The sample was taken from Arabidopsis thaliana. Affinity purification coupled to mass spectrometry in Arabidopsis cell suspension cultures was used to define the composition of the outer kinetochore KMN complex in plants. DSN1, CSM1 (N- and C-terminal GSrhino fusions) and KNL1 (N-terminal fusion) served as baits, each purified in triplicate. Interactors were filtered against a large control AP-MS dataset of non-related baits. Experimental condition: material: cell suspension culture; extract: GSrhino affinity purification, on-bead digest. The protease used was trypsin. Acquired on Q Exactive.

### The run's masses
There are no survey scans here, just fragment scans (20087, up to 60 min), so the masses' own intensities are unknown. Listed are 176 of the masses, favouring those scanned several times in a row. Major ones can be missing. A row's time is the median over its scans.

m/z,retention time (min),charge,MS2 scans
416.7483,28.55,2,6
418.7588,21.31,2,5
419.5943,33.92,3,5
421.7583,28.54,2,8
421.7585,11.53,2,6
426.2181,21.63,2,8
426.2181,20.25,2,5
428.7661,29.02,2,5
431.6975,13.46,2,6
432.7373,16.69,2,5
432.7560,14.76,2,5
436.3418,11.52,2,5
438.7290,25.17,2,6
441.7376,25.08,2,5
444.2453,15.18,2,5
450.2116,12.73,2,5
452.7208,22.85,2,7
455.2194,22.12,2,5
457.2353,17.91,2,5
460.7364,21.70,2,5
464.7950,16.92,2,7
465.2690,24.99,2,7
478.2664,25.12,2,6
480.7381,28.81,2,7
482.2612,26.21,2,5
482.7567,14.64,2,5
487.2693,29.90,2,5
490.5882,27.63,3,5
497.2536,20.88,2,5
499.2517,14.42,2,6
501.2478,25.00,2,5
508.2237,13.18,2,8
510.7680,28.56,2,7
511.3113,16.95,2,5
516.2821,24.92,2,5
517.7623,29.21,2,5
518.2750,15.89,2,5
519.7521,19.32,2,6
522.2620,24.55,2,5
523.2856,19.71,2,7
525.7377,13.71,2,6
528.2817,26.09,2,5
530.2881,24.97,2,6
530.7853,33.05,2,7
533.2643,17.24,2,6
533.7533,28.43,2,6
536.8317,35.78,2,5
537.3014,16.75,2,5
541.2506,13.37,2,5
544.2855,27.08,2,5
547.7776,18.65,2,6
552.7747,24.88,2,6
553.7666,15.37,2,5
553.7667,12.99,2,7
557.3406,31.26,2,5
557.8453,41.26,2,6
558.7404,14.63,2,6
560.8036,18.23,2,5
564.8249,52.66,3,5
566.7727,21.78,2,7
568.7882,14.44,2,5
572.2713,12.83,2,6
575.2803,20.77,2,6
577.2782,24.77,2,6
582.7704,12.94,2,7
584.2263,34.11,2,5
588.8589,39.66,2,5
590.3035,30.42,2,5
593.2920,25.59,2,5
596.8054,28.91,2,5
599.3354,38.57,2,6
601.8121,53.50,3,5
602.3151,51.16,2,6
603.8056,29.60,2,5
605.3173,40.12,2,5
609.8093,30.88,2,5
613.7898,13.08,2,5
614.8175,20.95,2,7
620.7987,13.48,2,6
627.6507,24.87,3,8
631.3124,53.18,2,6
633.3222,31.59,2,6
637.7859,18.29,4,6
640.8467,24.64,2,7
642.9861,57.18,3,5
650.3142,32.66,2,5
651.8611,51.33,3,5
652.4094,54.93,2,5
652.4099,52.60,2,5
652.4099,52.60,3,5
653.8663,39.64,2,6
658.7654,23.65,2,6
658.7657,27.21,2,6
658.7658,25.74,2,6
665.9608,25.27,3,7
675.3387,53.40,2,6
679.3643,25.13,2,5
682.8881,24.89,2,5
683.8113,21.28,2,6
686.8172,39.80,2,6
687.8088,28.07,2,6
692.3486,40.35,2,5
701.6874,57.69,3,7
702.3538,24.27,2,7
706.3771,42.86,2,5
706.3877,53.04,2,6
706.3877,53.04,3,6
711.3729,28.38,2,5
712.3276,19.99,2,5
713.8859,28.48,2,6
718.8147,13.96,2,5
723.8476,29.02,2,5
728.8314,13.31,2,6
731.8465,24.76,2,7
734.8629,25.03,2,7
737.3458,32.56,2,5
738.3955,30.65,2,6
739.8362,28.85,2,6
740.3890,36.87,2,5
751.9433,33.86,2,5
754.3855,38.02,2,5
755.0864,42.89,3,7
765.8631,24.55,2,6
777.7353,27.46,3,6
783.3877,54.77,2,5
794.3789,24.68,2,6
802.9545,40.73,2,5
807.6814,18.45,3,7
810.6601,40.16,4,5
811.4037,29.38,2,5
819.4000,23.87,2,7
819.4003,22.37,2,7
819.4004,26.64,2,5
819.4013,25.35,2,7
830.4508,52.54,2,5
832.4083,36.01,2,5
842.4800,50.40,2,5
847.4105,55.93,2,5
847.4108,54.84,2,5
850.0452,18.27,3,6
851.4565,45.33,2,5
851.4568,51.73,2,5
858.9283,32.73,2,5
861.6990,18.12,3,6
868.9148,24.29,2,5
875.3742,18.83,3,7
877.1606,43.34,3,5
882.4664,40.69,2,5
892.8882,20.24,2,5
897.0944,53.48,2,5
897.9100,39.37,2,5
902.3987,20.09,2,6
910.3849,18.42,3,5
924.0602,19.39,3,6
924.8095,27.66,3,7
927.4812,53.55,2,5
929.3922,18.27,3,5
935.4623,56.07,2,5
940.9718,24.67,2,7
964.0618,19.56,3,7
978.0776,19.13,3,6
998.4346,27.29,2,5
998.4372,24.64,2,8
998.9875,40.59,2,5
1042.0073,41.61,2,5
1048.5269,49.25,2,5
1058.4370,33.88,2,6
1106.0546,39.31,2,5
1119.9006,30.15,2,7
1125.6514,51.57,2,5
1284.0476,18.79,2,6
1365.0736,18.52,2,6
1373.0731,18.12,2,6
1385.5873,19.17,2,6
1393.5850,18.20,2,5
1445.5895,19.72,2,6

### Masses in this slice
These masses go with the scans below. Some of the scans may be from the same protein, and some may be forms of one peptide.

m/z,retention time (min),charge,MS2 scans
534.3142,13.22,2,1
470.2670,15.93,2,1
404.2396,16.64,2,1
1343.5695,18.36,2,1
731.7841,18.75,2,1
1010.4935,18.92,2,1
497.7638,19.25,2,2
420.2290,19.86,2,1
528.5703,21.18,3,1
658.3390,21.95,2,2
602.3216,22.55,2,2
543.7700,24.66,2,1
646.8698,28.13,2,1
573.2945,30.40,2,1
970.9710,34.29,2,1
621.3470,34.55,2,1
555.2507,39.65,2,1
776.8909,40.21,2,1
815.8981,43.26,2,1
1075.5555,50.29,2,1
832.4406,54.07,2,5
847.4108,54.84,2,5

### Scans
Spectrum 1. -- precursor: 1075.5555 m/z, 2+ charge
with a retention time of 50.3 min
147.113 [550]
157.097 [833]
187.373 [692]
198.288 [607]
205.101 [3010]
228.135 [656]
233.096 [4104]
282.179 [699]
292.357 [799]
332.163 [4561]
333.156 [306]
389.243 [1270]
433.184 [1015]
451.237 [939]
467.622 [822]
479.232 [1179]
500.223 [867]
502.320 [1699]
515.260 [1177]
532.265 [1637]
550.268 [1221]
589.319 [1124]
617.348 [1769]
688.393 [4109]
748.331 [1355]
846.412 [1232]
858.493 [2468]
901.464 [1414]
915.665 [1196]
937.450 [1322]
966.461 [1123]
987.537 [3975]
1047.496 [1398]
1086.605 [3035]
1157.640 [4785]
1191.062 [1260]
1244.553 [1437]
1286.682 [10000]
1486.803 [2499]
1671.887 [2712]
Peak assignments: y1+ +K 147.113; y3+ +LE 389.243; y4+ +I 502.320; y5+ +D 617.348; y6+ +A 688.393; y8+ +AV 858.493; y9+ +E 987.537; y10+ +V 1086.605; y11+ +A 1157.640; y12+ +E 1286.682; y14+ +TV 1486.803; y16+ +AN 1671.887; b2+ +TM 233.096; b3+ +V 332.163; b4+ +F 479.232; b5+ +A 550.268; y17-NH3++ 901.464; b5-H2O+ 532.265; b7-NH3+ 748.331; b8-H2O+ 846.412; b10-NH3+ 1047.496; a2+ 205.101; a4+ 451.237; internal-FAN 333.156
Interpretation: TMVFANTVEAVEAVADILEK
Est. probability: 0.99
Protein: DEAD-box ATP-dependent RNA helicase 22 (RH22, Q944S1)

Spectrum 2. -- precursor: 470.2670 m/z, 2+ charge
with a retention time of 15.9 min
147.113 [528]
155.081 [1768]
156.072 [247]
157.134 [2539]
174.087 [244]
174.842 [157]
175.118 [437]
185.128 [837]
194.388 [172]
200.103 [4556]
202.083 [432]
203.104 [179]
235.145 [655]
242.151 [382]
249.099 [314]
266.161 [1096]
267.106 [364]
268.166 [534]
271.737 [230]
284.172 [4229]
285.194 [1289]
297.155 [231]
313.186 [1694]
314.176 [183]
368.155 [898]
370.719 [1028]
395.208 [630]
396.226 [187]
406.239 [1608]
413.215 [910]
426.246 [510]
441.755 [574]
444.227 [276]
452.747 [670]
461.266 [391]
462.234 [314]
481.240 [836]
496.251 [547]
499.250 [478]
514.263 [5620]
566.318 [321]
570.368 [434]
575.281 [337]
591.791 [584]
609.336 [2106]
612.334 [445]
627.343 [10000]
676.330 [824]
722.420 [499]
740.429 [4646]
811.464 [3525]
Peak assignments: y1+ +K 147.113; y2+ +H 284.172; y3+ +E 413.215; y4+ +T 514.263; y5+ +L 627.343; y5++ 314.176; y6+ +I 740.429; y6++ 370.719; y7+ +A 811.464; y7++ 406.239; y8++ +A 441.755; b3+ +GAA 200.103; b4+ +I 313.186; y2-H2O+ 266.161; y3-H2O+ 395.208; y4-H2O+ 496.251; y5-H2O+ 609.336; y6-H2O+ 722.420; a4+ 285.194; parent-H2O++ 461.266; internal-AI-CO 157.134; internal-AI 185.128; internal-EH-H2O 249.099; internal-EH 267.106; internal-TEH 368.155; internal-LTEH 481.240
Interpretation: GAAILTEHK
Est. probability: 0.99
Protein: rRNA biogenesis protein RRP36 (At1g12650, Q8W1E4)

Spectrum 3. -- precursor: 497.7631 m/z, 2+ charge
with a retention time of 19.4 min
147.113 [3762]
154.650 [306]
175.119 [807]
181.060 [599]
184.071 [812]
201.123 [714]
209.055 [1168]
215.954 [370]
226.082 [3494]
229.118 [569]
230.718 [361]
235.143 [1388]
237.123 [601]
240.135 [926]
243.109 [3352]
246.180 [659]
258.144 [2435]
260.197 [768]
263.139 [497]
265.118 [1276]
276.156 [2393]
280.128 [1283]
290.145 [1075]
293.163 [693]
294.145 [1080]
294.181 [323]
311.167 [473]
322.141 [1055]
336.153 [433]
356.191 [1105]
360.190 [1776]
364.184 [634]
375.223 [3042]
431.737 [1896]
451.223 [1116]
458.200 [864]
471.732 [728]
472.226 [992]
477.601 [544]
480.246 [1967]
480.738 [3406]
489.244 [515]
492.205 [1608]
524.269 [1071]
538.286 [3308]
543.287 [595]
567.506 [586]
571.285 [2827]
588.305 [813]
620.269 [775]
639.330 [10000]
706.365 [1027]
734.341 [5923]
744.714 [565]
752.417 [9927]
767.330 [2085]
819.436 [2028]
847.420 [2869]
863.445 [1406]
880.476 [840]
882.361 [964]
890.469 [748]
Peak assignments: y1+ +K 147.113; y2+ +E 276.156; y3+ +V 375.223; y4+ +Y 538.286; y5+ +T 639.330; y6+ +L 752.417; y7+ +Q 880.476; b2+ +NQ 243.109; b3+ +L 356.191; y2-H2O+ 258.144; y5-H2O++ 311.167; y7-NH3+ 863.445; y7-H2O++ 431.737; b2-NH3+ 226.082; internal-VE-CO 201.123; internal-VE 229.118; internal-YV-CO 235.143; internal-TY-CO 237.123; internal-YV 263.139; internal-TY 265.118; internal-TYV 364.184
Interpretation: NQLTYVEK
Est. probability: 0.99
Protein: rRNA biogenesis protein RRP36 (At1g12650, Q8W1E4)

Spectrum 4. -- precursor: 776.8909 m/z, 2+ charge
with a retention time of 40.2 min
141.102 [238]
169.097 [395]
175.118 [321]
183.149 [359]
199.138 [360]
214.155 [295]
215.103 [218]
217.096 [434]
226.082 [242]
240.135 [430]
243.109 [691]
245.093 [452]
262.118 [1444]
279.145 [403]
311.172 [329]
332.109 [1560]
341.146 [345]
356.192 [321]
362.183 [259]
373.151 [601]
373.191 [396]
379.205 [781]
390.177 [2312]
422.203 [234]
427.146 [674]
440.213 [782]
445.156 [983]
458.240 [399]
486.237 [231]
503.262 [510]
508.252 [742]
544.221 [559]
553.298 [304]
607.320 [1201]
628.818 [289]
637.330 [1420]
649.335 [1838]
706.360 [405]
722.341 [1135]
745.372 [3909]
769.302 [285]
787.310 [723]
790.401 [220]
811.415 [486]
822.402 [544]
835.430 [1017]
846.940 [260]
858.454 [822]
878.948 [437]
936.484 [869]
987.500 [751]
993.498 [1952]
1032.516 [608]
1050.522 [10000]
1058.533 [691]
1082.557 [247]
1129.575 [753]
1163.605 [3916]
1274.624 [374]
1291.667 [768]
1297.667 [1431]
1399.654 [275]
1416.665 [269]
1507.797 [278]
Peak assignments: y1+ +R 175.118; y3+ +GF 379.205; y4+ +E 508.252; y5+ +V 607.320; y6+ +D 722.341; y7+ +L 835.430; y8+ +T 936.484; y9+ +G 993.498; y10+ +G 1050.522; y11+ +L 1163.605; y12+ +Q 1291.667; b2+ +FN 262.118; b3+ +Q 390.177; b4+ +L 503.262; y10-H2O+ 1032.516; y12-H2O++ 637.330; b2-NH3+ 245.093; b3-NH3+ 373.151; b4-NH3+ 486.237; a3+ 362.183; internal-DV 215.103; internal-NQ 243.109; internal-NQL 356.192
Interpretation: FNQLGGTLDVEGFR
Est. probability: 0.99
Protein: rRNA biogenesis protein RRP36 (At1g12650, Q8W1E4)

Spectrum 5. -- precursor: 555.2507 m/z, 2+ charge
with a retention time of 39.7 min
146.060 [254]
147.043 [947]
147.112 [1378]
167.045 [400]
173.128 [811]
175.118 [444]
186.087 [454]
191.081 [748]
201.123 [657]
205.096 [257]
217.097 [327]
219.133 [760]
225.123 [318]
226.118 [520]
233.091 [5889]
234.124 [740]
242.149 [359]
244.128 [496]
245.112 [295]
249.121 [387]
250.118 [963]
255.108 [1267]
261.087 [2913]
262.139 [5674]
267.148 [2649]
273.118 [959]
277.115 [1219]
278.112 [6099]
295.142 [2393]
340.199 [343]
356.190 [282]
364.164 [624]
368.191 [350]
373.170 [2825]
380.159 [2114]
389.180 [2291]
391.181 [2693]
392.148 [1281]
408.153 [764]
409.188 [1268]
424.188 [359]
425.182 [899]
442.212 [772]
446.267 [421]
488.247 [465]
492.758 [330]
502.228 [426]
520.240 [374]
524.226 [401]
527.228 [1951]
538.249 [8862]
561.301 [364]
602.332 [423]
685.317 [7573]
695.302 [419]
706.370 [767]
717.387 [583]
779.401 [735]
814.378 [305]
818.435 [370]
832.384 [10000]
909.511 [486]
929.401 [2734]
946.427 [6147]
Peak assignments: y1+ +K 147.112; y2+ +D 262.139; y3+ +E 391.181; y4+ +F 538.249; y5+ +F 685.317; y6+ +F 832.384; y7+ +N 946.427; b2+ +YN 278.112; b3+ +F 425.182; y2-H2O+ 244.128; y2-NH3+ 245.112; y3-H2O+ 373.170; y4-H2O+ 520.240; y6-H2O+ 814.378; y7-NH3+ 929.401; b2-NH3+ 261.087; b3-NH3+ 408.153; a2+ 250.118; internal-FE-CO 249.121; internal-FF-CO 267.148; internal-FE 277.115; internal-FF 295.142; internal-NFF 409.188; internal-FFE 424.188; internal-FFF 442.212
Interpretation: YNFFFEDK
Est. probability: 0.99
Protein: rRNA biogenesis protein RRP36 (At1g12650, Q8W1E4)

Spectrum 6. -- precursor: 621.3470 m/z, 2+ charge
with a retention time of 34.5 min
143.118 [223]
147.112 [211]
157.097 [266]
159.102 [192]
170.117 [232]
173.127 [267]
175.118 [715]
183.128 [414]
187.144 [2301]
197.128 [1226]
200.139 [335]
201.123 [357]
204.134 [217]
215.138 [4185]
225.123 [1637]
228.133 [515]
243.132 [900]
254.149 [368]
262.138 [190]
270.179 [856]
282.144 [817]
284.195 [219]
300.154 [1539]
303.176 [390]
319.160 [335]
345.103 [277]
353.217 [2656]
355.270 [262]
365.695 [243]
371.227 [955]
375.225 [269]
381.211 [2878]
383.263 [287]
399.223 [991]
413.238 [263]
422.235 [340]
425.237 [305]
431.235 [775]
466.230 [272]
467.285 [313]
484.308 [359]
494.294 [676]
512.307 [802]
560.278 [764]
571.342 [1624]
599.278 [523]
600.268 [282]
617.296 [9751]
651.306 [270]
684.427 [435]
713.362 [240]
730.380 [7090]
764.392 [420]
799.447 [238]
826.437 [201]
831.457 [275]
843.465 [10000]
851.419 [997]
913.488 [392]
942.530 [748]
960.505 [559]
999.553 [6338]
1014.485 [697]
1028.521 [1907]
Peak assignments: y1+ +R 175.118; y2+ +Q 303.176; y3+ +Q 431.235; y4+ +E 560.278; y5+ +G 617.296; y6+ +L 730.380; y6++ 365.695; y7+ +L 843.465; y7++ 422.235; y8+ +V 942.530; y9+ +G 999.553; b2+ +EI 243.132; b3+ +G 300.154; b4+ +V 399.223; b5+ +L 512.307; y5-NH3+ 600.268; y7-NH3+ 826.437; b2-H2O+ 225.123; b3-H2O+ 282.144; b4-H2O+ 381.211; b5-H2O+ 494.294; a2+ 215.138; a4+ 371.227; a5+ 484.308; internal-GV 157.097; internal-IGV 270.179; internal-LLG 284.195; internal-IGVL 383.263; internal-LLGE 413.238
Interpretation: EIGVLLGEQQR
Est. probability: 0.99
Protein: Pumilio homolog 1 (APUM1, Q9ZW07) (or a close relative)

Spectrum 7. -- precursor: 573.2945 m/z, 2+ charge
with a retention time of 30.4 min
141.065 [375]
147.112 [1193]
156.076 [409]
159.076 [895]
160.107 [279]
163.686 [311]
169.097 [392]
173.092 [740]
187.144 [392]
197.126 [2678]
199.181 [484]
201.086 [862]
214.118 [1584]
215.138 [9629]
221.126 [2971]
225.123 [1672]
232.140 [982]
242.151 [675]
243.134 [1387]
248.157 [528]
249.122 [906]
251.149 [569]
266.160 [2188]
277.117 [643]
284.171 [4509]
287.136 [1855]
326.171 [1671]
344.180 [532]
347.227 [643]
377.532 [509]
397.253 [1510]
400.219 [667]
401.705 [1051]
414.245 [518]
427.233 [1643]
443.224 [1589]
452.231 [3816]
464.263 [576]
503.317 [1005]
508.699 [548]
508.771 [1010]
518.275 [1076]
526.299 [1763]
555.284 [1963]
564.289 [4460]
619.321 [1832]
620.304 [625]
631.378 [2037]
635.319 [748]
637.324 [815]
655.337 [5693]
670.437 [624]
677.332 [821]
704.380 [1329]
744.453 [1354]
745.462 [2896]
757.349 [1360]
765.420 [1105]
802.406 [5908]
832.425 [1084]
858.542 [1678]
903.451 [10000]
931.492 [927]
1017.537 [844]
Peak assignments: y1+ +K 147.112; y2+ +H 284.171; y3+ +I 397.253; y4+ +E 526.299; y5+ +E 655.337; y6+ +F 802.406; y6++ 401.705; y7+ +T 903.451; y7++ 452.231; y8++ +L 508.771; b2+ +EL 243.134; b3+ +T 344.180; y2-H2O+ 266.160; y5-H2O+ 637.324; y7-H2O++ 443.224; b2-H2O+ 225.123; b3-H2O+ 326.171; a2+ 215.138; parent-H2O++ 564.289; internal-TF-CO 221.126; internal-TF 249.122; internal-IH 251.149; internal-FE 277.117
Interpretation: ELTFEEIHK
Est. probability: 0.99
Protein: rRNA biogenesis protein RRP36 (At1g12650, Q8W1E4)
Probable co-eluting peptide: TGQLIQGVVTK, charge 2, m/z 572.34; its peaks: b2+ 159.076; y2+ 248.157; b3+ 287.136; y3+ 347.227; b4+ 400.219; y5+ 503.317; y6+ 631.378

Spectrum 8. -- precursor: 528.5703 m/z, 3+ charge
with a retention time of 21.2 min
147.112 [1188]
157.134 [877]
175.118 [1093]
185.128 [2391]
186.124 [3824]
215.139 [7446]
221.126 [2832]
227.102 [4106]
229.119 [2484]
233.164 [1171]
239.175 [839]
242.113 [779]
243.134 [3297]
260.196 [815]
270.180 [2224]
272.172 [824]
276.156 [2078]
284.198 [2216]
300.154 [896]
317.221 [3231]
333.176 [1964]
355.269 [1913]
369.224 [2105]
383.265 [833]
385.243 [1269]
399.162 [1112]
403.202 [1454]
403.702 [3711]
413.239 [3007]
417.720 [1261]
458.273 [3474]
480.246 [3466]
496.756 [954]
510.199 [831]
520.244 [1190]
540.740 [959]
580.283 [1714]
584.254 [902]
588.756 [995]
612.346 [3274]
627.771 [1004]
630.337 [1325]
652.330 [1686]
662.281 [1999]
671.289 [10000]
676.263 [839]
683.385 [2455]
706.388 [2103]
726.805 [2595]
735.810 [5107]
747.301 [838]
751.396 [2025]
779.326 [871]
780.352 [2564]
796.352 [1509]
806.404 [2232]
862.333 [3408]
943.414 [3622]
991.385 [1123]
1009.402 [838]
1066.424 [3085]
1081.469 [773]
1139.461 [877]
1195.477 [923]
Peak assignments: y2+ +KE 276.156; y3+ +G 333.176; y4+ +F 480.246; y7+ +NAD 780.352; y8+ +Y 943.414; y9++ +H 540.740; y10++ +S 584.254; y11++ +S 627.771; y12++ +S 671.289; y13++ +E 735.810; b2+ +LE 243.134; y12-H2O++ 662.281; y13-H2O++ 726.805; a2+ 215.139; internal-SSSH 399.162
Interpretation: LESSSHYNADFGKE
Est. probability: 0.99
Protein: 26S proteasome regulatory subunit S10B homolog B (RPT4B, Q9MAK9) (or a close relative)

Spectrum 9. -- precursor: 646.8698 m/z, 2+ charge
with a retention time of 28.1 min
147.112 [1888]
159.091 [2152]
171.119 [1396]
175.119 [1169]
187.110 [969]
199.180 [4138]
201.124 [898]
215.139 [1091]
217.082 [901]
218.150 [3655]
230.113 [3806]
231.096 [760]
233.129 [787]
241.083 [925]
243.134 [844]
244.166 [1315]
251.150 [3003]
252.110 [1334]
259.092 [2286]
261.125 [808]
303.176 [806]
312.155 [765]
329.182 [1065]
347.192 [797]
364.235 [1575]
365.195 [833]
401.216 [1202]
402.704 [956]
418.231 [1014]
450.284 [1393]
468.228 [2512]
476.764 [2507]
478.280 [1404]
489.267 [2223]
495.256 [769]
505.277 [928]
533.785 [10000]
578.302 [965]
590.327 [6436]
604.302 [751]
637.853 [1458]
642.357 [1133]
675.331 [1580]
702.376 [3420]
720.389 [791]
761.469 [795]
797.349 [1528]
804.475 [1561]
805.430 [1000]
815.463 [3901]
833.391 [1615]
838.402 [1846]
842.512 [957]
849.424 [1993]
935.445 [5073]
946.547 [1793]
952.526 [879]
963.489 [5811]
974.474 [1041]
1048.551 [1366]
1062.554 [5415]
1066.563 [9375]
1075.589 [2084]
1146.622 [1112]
Peak assignments: y1+ +K 147.112; y2+ +A 218.150; y3+ +E 347.192; y4+ +A 418.231; y5+ +A 489.267; y7+ +NV 702.376; y8+ +L 815.463; y9+ +H 952.526; y9++ 476.764; y10++ +G 505.277; y11+ +G 1066.563; y11++ 533.785; y12++ +I 590.327; b5+ 478.280; b8+ +LNV 804.475; b10+ +AA 946.547; b11+ +E 1075.589; b12+ +A 1146.622; y2-NH3+ 201.124; y3-H2O+ 329.182; y11-H2O+ 1048.551; a2+ 199.180; a5+ 450.284; internal-HL 251.150; internal-GGH 252.110; internal-HLN 365.195
Interpretation: IIGGHLNVAAEAK
Est. probability: 0.99
Protein: Uric acid degradation bifunctional protein TTL (TTL, Q9LVM5)
Probable co-eluting peptide: TQVGTYLQPER, charge 2, m/z 646.34; its peaks: y1+ 175.119; b2+ 230.113; y3+ 401.216; y5+ 642.357; y8+ 963.489; y9+ 1062.554

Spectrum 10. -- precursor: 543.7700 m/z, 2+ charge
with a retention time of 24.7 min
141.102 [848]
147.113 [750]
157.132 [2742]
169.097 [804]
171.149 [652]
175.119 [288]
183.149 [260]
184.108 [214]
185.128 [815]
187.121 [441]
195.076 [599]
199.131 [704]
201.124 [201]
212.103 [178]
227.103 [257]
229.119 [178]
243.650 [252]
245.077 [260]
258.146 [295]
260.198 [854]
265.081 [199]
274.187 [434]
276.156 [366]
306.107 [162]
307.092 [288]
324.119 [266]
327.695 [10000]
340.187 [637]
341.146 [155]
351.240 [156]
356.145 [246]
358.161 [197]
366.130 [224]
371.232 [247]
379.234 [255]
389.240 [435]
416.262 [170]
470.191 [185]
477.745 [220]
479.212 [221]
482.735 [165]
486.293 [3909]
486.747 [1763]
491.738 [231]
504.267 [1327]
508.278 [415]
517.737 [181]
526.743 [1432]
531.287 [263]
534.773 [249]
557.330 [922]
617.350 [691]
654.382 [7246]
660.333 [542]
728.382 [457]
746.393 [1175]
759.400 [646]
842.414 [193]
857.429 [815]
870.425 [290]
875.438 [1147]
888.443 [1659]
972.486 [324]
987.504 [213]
Peak assignments: y1+ +K 147.113; y2+ +L 260.198; y3+ +E 389.240; y4+ +D 504.267; y5+ +I 617.350; y6+ +E 746.393; y7+ +E 875.438; y8+ +P 972.486; y8++ 486.747; b2+ +NP 212.103; b3+ +E 341.146; b4+ +E 470.191; y3-H2O+ 371.232; y6-H2O+ 728.382; y7-H2O+ 857.429; y8-H2O++ 477.745; b2-NH3+ 195.076; b3-NH3+ 324.119; a2+ 184.108; internal-PEE 356.145; internal-EID 358.161
Interpretation: NPEEIDELK
Est. probability: 0.99
Protein: rRNA biogenesis protein RRP36 (At1g12650, Q8W1E4)
Probable co-eluting peptide: VVEVEDIQR, charge 2, m/z 543.79; its peaks: y1+ 175.119; y3+ 416.262; y4+ 531.287; y5+ 660.333; y6+ 759.400; y7+ 888.443

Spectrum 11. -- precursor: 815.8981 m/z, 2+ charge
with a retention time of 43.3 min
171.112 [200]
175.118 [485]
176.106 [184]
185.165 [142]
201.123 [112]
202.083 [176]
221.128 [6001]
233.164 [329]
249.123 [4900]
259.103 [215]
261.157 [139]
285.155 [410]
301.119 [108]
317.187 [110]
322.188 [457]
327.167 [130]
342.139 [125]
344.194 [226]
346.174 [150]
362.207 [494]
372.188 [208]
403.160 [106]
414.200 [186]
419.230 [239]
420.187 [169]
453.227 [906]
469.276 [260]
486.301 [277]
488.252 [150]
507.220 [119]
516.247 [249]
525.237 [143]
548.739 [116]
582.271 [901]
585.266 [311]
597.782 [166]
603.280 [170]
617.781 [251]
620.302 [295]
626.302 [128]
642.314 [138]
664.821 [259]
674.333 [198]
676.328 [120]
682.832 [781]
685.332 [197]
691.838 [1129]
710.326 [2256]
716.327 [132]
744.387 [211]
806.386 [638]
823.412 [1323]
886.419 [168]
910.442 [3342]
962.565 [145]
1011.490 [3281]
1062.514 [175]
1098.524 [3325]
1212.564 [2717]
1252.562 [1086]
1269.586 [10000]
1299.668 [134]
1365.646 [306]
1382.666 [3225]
Peak assignments: no assignments
Interpretation: no reliable match

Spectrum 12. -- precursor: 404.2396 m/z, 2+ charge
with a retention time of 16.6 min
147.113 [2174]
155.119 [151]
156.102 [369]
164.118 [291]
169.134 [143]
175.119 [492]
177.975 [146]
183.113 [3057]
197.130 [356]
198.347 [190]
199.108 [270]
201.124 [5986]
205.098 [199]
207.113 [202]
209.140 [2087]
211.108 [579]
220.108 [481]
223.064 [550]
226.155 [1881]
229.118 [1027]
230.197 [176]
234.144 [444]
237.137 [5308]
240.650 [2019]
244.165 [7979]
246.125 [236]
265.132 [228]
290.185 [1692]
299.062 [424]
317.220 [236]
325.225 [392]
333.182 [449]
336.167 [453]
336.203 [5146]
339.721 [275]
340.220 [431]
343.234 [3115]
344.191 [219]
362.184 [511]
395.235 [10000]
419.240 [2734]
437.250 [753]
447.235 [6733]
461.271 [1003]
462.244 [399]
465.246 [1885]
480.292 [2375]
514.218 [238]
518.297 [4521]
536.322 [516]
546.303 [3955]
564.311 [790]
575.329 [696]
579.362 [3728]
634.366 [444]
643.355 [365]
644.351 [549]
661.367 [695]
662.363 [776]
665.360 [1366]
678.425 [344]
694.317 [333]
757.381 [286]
Peak assignments: y1+ +K 147.113; y2+ +P 244.165; y3+ +V 343.234; y4+ +H 480.292; y4++ 240.650; y5+ +V 579.362; y5++ 290.185; y6+ +V 678.425; y6++ 339.721; b2+ +EV 229.118; b4+ +VH 465.246; b5+ +V 564.311; b6+ +P 661.367; y2-H2O+ 226.155; y3-H2O+ 325.225; b2-H2O+ 211.108; b4-H2O+ 447.235; b5-H2O+ 546.303; b6-H2O+ 643.355; a2+ 201.124; a4+ 437.250; a5+ 536.322; parent-H2O++ 395.235; internal-VP-CO 169.134; internal-VP 197.130; internal-VH-CO 209.140; internal-VH 237.137; internal-VVH 336.203
Interpretation: EVVHVPK
Est. probability: 0.99
Protein: rRNA biogenesis protein RRP36 (At1g12650, Q8W1E4)

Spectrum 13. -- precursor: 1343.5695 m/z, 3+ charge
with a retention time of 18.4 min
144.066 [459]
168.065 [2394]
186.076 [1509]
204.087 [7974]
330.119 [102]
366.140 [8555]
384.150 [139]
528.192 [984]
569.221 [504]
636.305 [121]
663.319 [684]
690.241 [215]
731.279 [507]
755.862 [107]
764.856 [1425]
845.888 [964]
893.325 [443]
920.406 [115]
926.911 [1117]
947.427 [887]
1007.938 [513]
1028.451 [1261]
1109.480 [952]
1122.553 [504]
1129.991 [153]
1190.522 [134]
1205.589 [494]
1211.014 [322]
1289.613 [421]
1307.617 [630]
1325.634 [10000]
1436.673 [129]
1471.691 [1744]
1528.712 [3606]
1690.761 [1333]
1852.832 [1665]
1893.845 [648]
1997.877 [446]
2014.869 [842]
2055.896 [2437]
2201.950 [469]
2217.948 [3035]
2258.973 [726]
Peak assignments: no assignments
Interpretation: none found

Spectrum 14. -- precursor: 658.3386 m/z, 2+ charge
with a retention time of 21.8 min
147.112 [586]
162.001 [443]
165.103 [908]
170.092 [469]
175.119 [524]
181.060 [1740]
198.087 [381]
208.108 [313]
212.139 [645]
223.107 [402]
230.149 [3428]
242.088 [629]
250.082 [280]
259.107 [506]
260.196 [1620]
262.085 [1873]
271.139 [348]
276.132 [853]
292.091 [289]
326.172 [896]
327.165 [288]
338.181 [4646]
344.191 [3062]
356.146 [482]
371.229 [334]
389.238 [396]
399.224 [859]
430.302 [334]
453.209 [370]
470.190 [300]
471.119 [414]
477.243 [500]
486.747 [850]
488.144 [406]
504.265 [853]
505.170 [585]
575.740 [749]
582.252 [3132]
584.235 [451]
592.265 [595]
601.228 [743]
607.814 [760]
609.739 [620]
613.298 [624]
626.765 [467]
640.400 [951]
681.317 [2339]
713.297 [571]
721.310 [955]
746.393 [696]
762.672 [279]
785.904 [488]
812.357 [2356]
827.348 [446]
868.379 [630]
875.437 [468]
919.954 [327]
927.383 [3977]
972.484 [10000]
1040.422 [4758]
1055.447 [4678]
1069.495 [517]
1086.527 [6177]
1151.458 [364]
Compared with scan 10, the neutral mass is about 229.14 Da heavier. The peaks in common include scan 10's y1+, y2+, y3+, y4+, y6+, y7+, y8+ and y8++.
Peak assignments: y1+ +K 147.112; y2+ +L 260.196; y3+ +E 389.238; y4+ +D 504.265; y6+ +EI 746.393; y7+ +E 875.437; y8+ +P 972.484; y8++ 486.747; y9+ +N 1086.527; y10++ +K 607.814; b2+ +TK 230.149; b3+ +N 344.191; y3-H2O+ 371.229; y9-NH3+ 1069.495; b2-H2O+ 212.139; b3-NH3+ 327.165; b6-H2O+ 681.317; internal-PEE 356.146; internal-NPEE 470.190; internal-PEEIDE 713.297
Interpretation: TKNPEEIDELK
Est. probability: 0.99
Protein: rRNA biogenesis protein RRP36 (At1g12650, Q8W1E4)

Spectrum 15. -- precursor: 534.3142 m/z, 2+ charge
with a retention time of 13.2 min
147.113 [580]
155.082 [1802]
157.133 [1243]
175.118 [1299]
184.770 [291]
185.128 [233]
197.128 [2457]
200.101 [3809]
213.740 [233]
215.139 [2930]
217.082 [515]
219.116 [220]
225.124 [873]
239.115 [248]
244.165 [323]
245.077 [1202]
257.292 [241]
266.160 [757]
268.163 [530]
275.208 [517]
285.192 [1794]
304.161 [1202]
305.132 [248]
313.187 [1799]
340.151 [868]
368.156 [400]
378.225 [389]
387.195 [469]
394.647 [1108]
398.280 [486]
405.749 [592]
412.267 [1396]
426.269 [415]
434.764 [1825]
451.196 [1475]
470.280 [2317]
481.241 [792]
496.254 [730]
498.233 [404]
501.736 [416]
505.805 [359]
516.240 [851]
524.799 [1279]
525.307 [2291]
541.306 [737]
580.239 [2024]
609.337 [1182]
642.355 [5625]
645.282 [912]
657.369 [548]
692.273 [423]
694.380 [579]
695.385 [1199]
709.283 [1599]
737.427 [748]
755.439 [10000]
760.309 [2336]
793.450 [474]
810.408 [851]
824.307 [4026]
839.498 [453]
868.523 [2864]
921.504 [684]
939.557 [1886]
Against scan 2, this peptide measures about 128.09 Da heavier. Shared peaks include that scan's b3+, b4+ and y1+. Shifted by that mass, divided by the ion's charge: that scan's y2+ to 412.267 (y3+ here), y3+ to 541.306 (y4+ here), y4+ to 642.355 (y5+ here), y5+ to 755.439 (y6+ here), y5++ to 378.225 (y6++ here).
Peak assignments: y1+ +K 147.113; y2+ +K 275.208; y3+ +H 412.267; y4+ +E 541.306; y5+ +T 642.355; y6+ +L 755.439; y6++ 378.225; y7+ +I 868.523; y7++ 434.764; y8+ +A 939.557; y8++ 470.280; y9++ +A 505.805; b3+ +GAA 200.101; b4+ +I 313.187; b5+ +L 426.269; b9+ 921.504; y6-H2O+ 737.427; a4+ 285.192; parent-H2O++ 525.307; internal-AI-CO 157.133; internal-AI 185.128; internal-LT-H2O 197.128; internal-LT 215.139; internal-HK 266.160; internal-TEH 368.156; internal-LTEH 481.241; internal-TEHK 496.254
Interpretation: GAAILTEHKK
Est. probability: 0.99
Protein: rRNA biogenesis protein RRP36 (At1g12650, Q8W1E4)

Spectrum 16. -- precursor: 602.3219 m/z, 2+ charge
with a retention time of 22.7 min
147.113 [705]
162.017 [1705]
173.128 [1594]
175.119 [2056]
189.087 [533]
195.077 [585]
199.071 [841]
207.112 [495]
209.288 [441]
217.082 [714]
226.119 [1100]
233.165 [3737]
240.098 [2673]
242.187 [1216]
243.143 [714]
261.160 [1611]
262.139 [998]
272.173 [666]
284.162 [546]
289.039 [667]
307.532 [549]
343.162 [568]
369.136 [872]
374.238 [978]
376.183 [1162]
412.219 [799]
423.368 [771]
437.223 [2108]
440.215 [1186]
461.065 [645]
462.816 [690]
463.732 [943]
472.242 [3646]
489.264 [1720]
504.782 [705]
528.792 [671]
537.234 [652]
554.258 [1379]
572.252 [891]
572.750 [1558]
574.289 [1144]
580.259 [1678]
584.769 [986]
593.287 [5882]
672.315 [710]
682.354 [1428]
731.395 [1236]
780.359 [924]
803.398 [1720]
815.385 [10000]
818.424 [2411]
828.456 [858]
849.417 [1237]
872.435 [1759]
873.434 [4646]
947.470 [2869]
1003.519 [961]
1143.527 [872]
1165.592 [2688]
Peak assignments: y2+ +KD 262.139; y3+ +N 376.183; y4+ +L 489.264; y7+ +PDN 815.385; y8++ +K 472.242; y9++ +L 528.792; b2+ +FL 261.160; b7+ 828.456; y8-NH3++ 463.732; a2+ 233.165; internal-DNL 343.162; internal-PDNL 440.215; internal-PDNLN 554.258; internal-PDNLNK 682.354
Interpretation: FLKPDNLNKD
Est. probability: 0.98
Protein: hypothetical protein (At5g27760, A0A178UJ07)

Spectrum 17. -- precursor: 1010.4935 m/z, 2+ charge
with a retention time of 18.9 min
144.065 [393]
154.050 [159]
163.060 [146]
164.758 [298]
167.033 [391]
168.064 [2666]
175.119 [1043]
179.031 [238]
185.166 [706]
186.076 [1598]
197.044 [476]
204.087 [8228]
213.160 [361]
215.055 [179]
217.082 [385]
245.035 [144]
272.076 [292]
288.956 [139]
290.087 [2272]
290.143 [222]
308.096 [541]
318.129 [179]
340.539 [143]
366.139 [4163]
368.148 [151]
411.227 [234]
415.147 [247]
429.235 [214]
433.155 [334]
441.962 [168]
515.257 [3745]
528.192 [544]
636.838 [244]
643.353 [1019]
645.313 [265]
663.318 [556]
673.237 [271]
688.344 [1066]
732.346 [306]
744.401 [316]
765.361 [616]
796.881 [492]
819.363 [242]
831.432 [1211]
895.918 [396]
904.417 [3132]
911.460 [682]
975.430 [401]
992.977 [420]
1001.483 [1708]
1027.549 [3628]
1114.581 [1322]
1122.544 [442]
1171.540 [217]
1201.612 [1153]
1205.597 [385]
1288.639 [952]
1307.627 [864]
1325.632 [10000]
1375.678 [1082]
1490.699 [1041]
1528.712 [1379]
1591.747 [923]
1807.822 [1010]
Peak assignments: y1+ +R 175.119; y2+ +D 290.143; y4+ +PQ 515.257; y5+ +K 643.353; y6+ +T 744.401; y7+ +S 831.432; y9+ +PV 1027.549; y10+ +S 1114.581; y11+ +S 1201.612; y12+ +S 1288.639; y13+ +S 1375.678; y13++ 688.344; y14+ +D 1490.699; y15+ +T 1591.747; y17+ +SE 1807.822; y17++ 904.417; b2+ +VI 213.160; b4+ +SE 429.235; b6+ +TD 645.313; b7+ +S 732.346; b8+ +S 819.363; y17-NH3++ 895.918; b4-H2O+ 411.227; b10-H2O+ 975.430; b12-H2O+ 1171.540; a2+ 185.166; parent-H2O++ 1001.483; internal-SE 217.082; internal-SET 318.129; internal-SETD 433.155
Interpretation: VISETDSSSSPVSTKPQDR
Est. probability: 0.99
Protein: Uric acid degradation bifunctional protein TTL (TTL, Q9LVM5)

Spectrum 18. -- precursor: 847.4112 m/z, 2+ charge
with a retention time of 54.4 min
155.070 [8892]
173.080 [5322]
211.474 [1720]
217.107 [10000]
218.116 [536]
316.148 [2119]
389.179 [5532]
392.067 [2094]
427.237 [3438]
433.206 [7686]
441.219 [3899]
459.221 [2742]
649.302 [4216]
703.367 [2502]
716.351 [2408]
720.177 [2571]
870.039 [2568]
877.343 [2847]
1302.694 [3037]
Peak assignments: no assignments
Interpretation: no reliable match

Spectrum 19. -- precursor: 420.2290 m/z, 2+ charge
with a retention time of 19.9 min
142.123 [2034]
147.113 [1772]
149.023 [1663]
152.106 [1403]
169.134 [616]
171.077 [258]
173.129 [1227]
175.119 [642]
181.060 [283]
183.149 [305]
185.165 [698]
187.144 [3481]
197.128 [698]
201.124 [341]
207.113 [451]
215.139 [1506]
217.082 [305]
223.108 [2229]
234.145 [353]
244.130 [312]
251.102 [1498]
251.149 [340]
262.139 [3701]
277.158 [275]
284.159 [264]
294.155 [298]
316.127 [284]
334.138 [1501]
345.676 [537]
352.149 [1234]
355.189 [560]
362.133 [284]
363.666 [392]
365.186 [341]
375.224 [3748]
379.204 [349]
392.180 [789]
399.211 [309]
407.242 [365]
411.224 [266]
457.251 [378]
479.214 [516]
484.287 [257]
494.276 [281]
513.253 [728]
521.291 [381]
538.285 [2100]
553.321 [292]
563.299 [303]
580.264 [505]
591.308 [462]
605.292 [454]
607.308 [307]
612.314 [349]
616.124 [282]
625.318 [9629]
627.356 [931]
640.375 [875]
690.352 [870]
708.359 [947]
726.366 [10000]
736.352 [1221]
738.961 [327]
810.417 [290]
Peak assignments: y1+ +K 147.113; y2+ +D 262.139; y3+ +L 375.224; y4+ +Y 538.285; y5+ +S 625.318; y6+ +T 726.366; b2+ +LT 215.139; y2-H2O+ 244.130; y5-H2O+ 607.308; y6-H2O+ 708.359; b2-H2O+ 197.128; b3-H2O+ 284.159; a2+ 187.144; parent-H2O++ 411.224; internal-SY-CO 223.108; internal-SY 251.102; internal-TSY-H2O 334.138; internal-TSY 352.149; internal-YLD 392.180; internal-SYLD 479.214
Interpretation: LTSYLDK
Est. probability: 0.99
Protein: rRNA biogenesis protein RRP36 (At1g12650, Q8W1E4)

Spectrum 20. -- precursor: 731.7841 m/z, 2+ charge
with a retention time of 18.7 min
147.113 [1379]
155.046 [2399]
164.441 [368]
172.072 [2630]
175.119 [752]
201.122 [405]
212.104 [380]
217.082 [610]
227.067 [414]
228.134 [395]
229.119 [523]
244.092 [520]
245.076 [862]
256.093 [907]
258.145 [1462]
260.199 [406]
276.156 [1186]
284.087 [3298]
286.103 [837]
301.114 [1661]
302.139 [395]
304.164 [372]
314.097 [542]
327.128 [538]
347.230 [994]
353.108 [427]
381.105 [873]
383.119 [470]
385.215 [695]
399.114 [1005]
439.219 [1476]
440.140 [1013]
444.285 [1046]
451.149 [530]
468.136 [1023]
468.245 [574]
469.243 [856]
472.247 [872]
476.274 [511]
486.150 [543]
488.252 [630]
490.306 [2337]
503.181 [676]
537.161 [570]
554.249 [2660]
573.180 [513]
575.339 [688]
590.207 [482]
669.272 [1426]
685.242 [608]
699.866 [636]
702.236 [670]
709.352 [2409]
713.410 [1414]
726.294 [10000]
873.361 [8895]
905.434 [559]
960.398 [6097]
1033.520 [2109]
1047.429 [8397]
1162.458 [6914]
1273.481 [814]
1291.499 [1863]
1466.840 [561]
Peak assignments: y1+ +K 147.113; y2+ +E 276.156; y3+ +Y 439.219; y4+ +D 554.249; y5+ +D 669.272; y6+ +G 726.294; y7+ +F 873.361; y8+ +S 960.398; y9+ +S 1047.429; y10+ +D 1162.458; y11+ +E 1291.499; b2+ +GN 172.072; b3+ +E 301.114; b6+ +DSS 590.207; y2-H2O+ 258.145; y11-H2O+ 1273.481; b2-NH3+ 155.046; b3-NH3+ 284.087; b4-NH3+ 399.114; b5-NH3+ 486.150; b6-NH3+ 573.180; internal-ED-CO 217.082; internal-ED-H2O 227.067; internal-NE 244.092; internal-ED 245.076; internal-GDDY 451.149
Interpretation: GNEDSSFGDDYEK
Est. probability: 0.99
Protein: Pumilio homolog 1 (APUM1, Q9ZW07) (or a close relative)

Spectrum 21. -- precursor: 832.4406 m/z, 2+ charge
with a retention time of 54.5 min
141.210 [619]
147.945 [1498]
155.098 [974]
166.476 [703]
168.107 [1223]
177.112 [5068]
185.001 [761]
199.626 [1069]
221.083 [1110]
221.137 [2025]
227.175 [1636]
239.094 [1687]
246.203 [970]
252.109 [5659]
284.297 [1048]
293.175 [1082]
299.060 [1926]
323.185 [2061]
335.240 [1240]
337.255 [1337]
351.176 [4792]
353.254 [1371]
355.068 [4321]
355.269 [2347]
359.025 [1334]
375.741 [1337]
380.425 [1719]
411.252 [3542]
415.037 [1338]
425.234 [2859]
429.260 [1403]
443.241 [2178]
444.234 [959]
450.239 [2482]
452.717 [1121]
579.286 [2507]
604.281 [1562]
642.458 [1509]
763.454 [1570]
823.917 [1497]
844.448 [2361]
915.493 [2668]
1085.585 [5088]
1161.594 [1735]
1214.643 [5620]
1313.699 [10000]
Peak assignments: no assignments
Interpretation: unassigned

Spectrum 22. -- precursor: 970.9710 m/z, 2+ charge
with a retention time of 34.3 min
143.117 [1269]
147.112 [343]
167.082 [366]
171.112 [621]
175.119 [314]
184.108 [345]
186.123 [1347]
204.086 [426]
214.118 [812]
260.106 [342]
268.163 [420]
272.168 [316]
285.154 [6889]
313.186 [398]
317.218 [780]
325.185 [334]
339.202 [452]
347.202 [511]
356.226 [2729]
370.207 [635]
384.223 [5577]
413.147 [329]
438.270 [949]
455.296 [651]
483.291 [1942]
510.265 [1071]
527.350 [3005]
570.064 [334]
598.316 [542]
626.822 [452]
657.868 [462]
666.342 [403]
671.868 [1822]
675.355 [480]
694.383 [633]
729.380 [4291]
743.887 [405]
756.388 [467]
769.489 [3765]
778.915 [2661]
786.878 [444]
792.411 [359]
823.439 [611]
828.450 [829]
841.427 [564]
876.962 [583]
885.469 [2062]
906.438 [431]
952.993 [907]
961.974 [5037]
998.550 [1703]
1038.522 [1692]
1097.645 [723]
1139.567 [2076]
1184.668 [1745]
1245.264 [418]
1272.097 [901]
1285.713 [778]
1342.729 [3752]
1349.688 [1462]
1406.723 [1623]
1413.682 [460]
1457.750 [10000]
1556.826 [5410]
Peak assignments: y1+ +R 175.119; y3+ +TA 347.202; y4+ +Y 510.265; y6+ +AI 694.383; y7+ +E 823.439; y9+ +SQ 1038.522; y10+ +T 1139.567; y11++ +L 626.822; y12+ +P 1349.688; y12++ 675.355; y13+ +G 1406.723; y16++ +STS 841.427; b2+ +QM 260.106; y12-H2O++ 666.342; b14-H2O+ 1413.682; parent-H2O++ 961.974
Interpretation: QMSTSGPLTSQEAIYTAR
Est. probability: 0.99
Protein: Uric acid degradation bifunctional protein TTL (TTL, Q9LVM5)

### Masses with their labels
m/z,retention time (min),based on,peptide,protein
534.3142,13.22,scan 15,GAAILTEHKK,rRNA biogenesis protein RRP36 (Q8W1E4)
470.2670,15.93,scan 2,GAAILTEHK,rRNA biogenesis protein RRP36 (Q8W1E4)
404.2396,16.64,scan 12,EVVHVPK,rRNA biogenesis protein RRP36 (Q8W1E4)
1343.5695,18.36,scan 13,unassigned,-
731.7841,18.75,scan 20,GNEDSSFGDDYEK,APUM1 (or a close relative)
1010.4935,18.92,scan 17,VISETDSSSSPVSTKPQDR,TTL
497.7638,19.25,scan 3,NQLTYVEK,rRNA biogenesis protein RRP36 (Q8W1E4)
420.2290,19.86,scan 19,LTSYLDK,rRNA biogenesis protein RRP36 (Q8W1E4)
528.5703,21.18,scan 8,LESSSHYNADFGKE,RPT4B (or a close relative)
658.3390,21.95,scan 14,TKNPEEIDELK,rRNA biogenesis protein RRP36 (Q8W1E4)
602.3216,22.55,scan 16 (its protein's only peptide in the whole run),FLKPDNLNKD,hypothetical protein (A0A178UJ07) (rests on one peptide)
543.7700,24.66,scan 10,NPEEIDELK,rRNA biogenesis protein RRP36 (Q8W1E4)
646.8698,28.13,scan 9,IIGGHLNVAAEAK,TTL
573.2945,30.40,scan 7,ELTFEEIHK,rRNA biogenesis protein RRP36 (Q8W1E4)
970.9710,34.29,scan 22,QMSTSGPLTSQEAIYTAR,TTL
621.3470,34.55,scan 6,EIGVLLGEQQR,APUM1 (or a close relative)
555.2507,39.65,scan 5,YNFFFEDK,rRNA biogenesis protein RRP36 (Q8W1E4)
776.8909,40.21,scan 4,FNQLGGTLDVEGFR,rRNA biogenesis protein RRP36 (Q8W1E4)
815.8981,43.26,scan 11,unassigned,-
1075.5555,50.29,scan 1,TMVFANTVEAVEAVADILEK,RH22
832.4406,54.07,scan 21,unassigned,-
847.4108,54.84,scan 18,unassigned,-

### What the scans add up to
- Scans 2, 3, 4, 5, 7, 10, 12, 14, 15 and 19: 10 peptides of rRNA biogenesis protein RRP36 (At1g12650, Q8W1E4). These scans cover residues 42-50, 93-99, 107-120, 123-130, 145-163, 175-184 and 222-228 of its 248 residues.
- Scans 6 and 20: 2 peptides of Pumilio homolog 1 (APUM1, Q9ZW07). These scans cover residues 13-36 of its 968 residues. Each could also come from a close relative.
- Scans 9, 17 and 22: 3 peptides of Uric acid degradation bifunctional protein TTL (TTL, Q9LVM5). These scans cover residues 22-39, 164-182 and 185-197 of its 324 residues.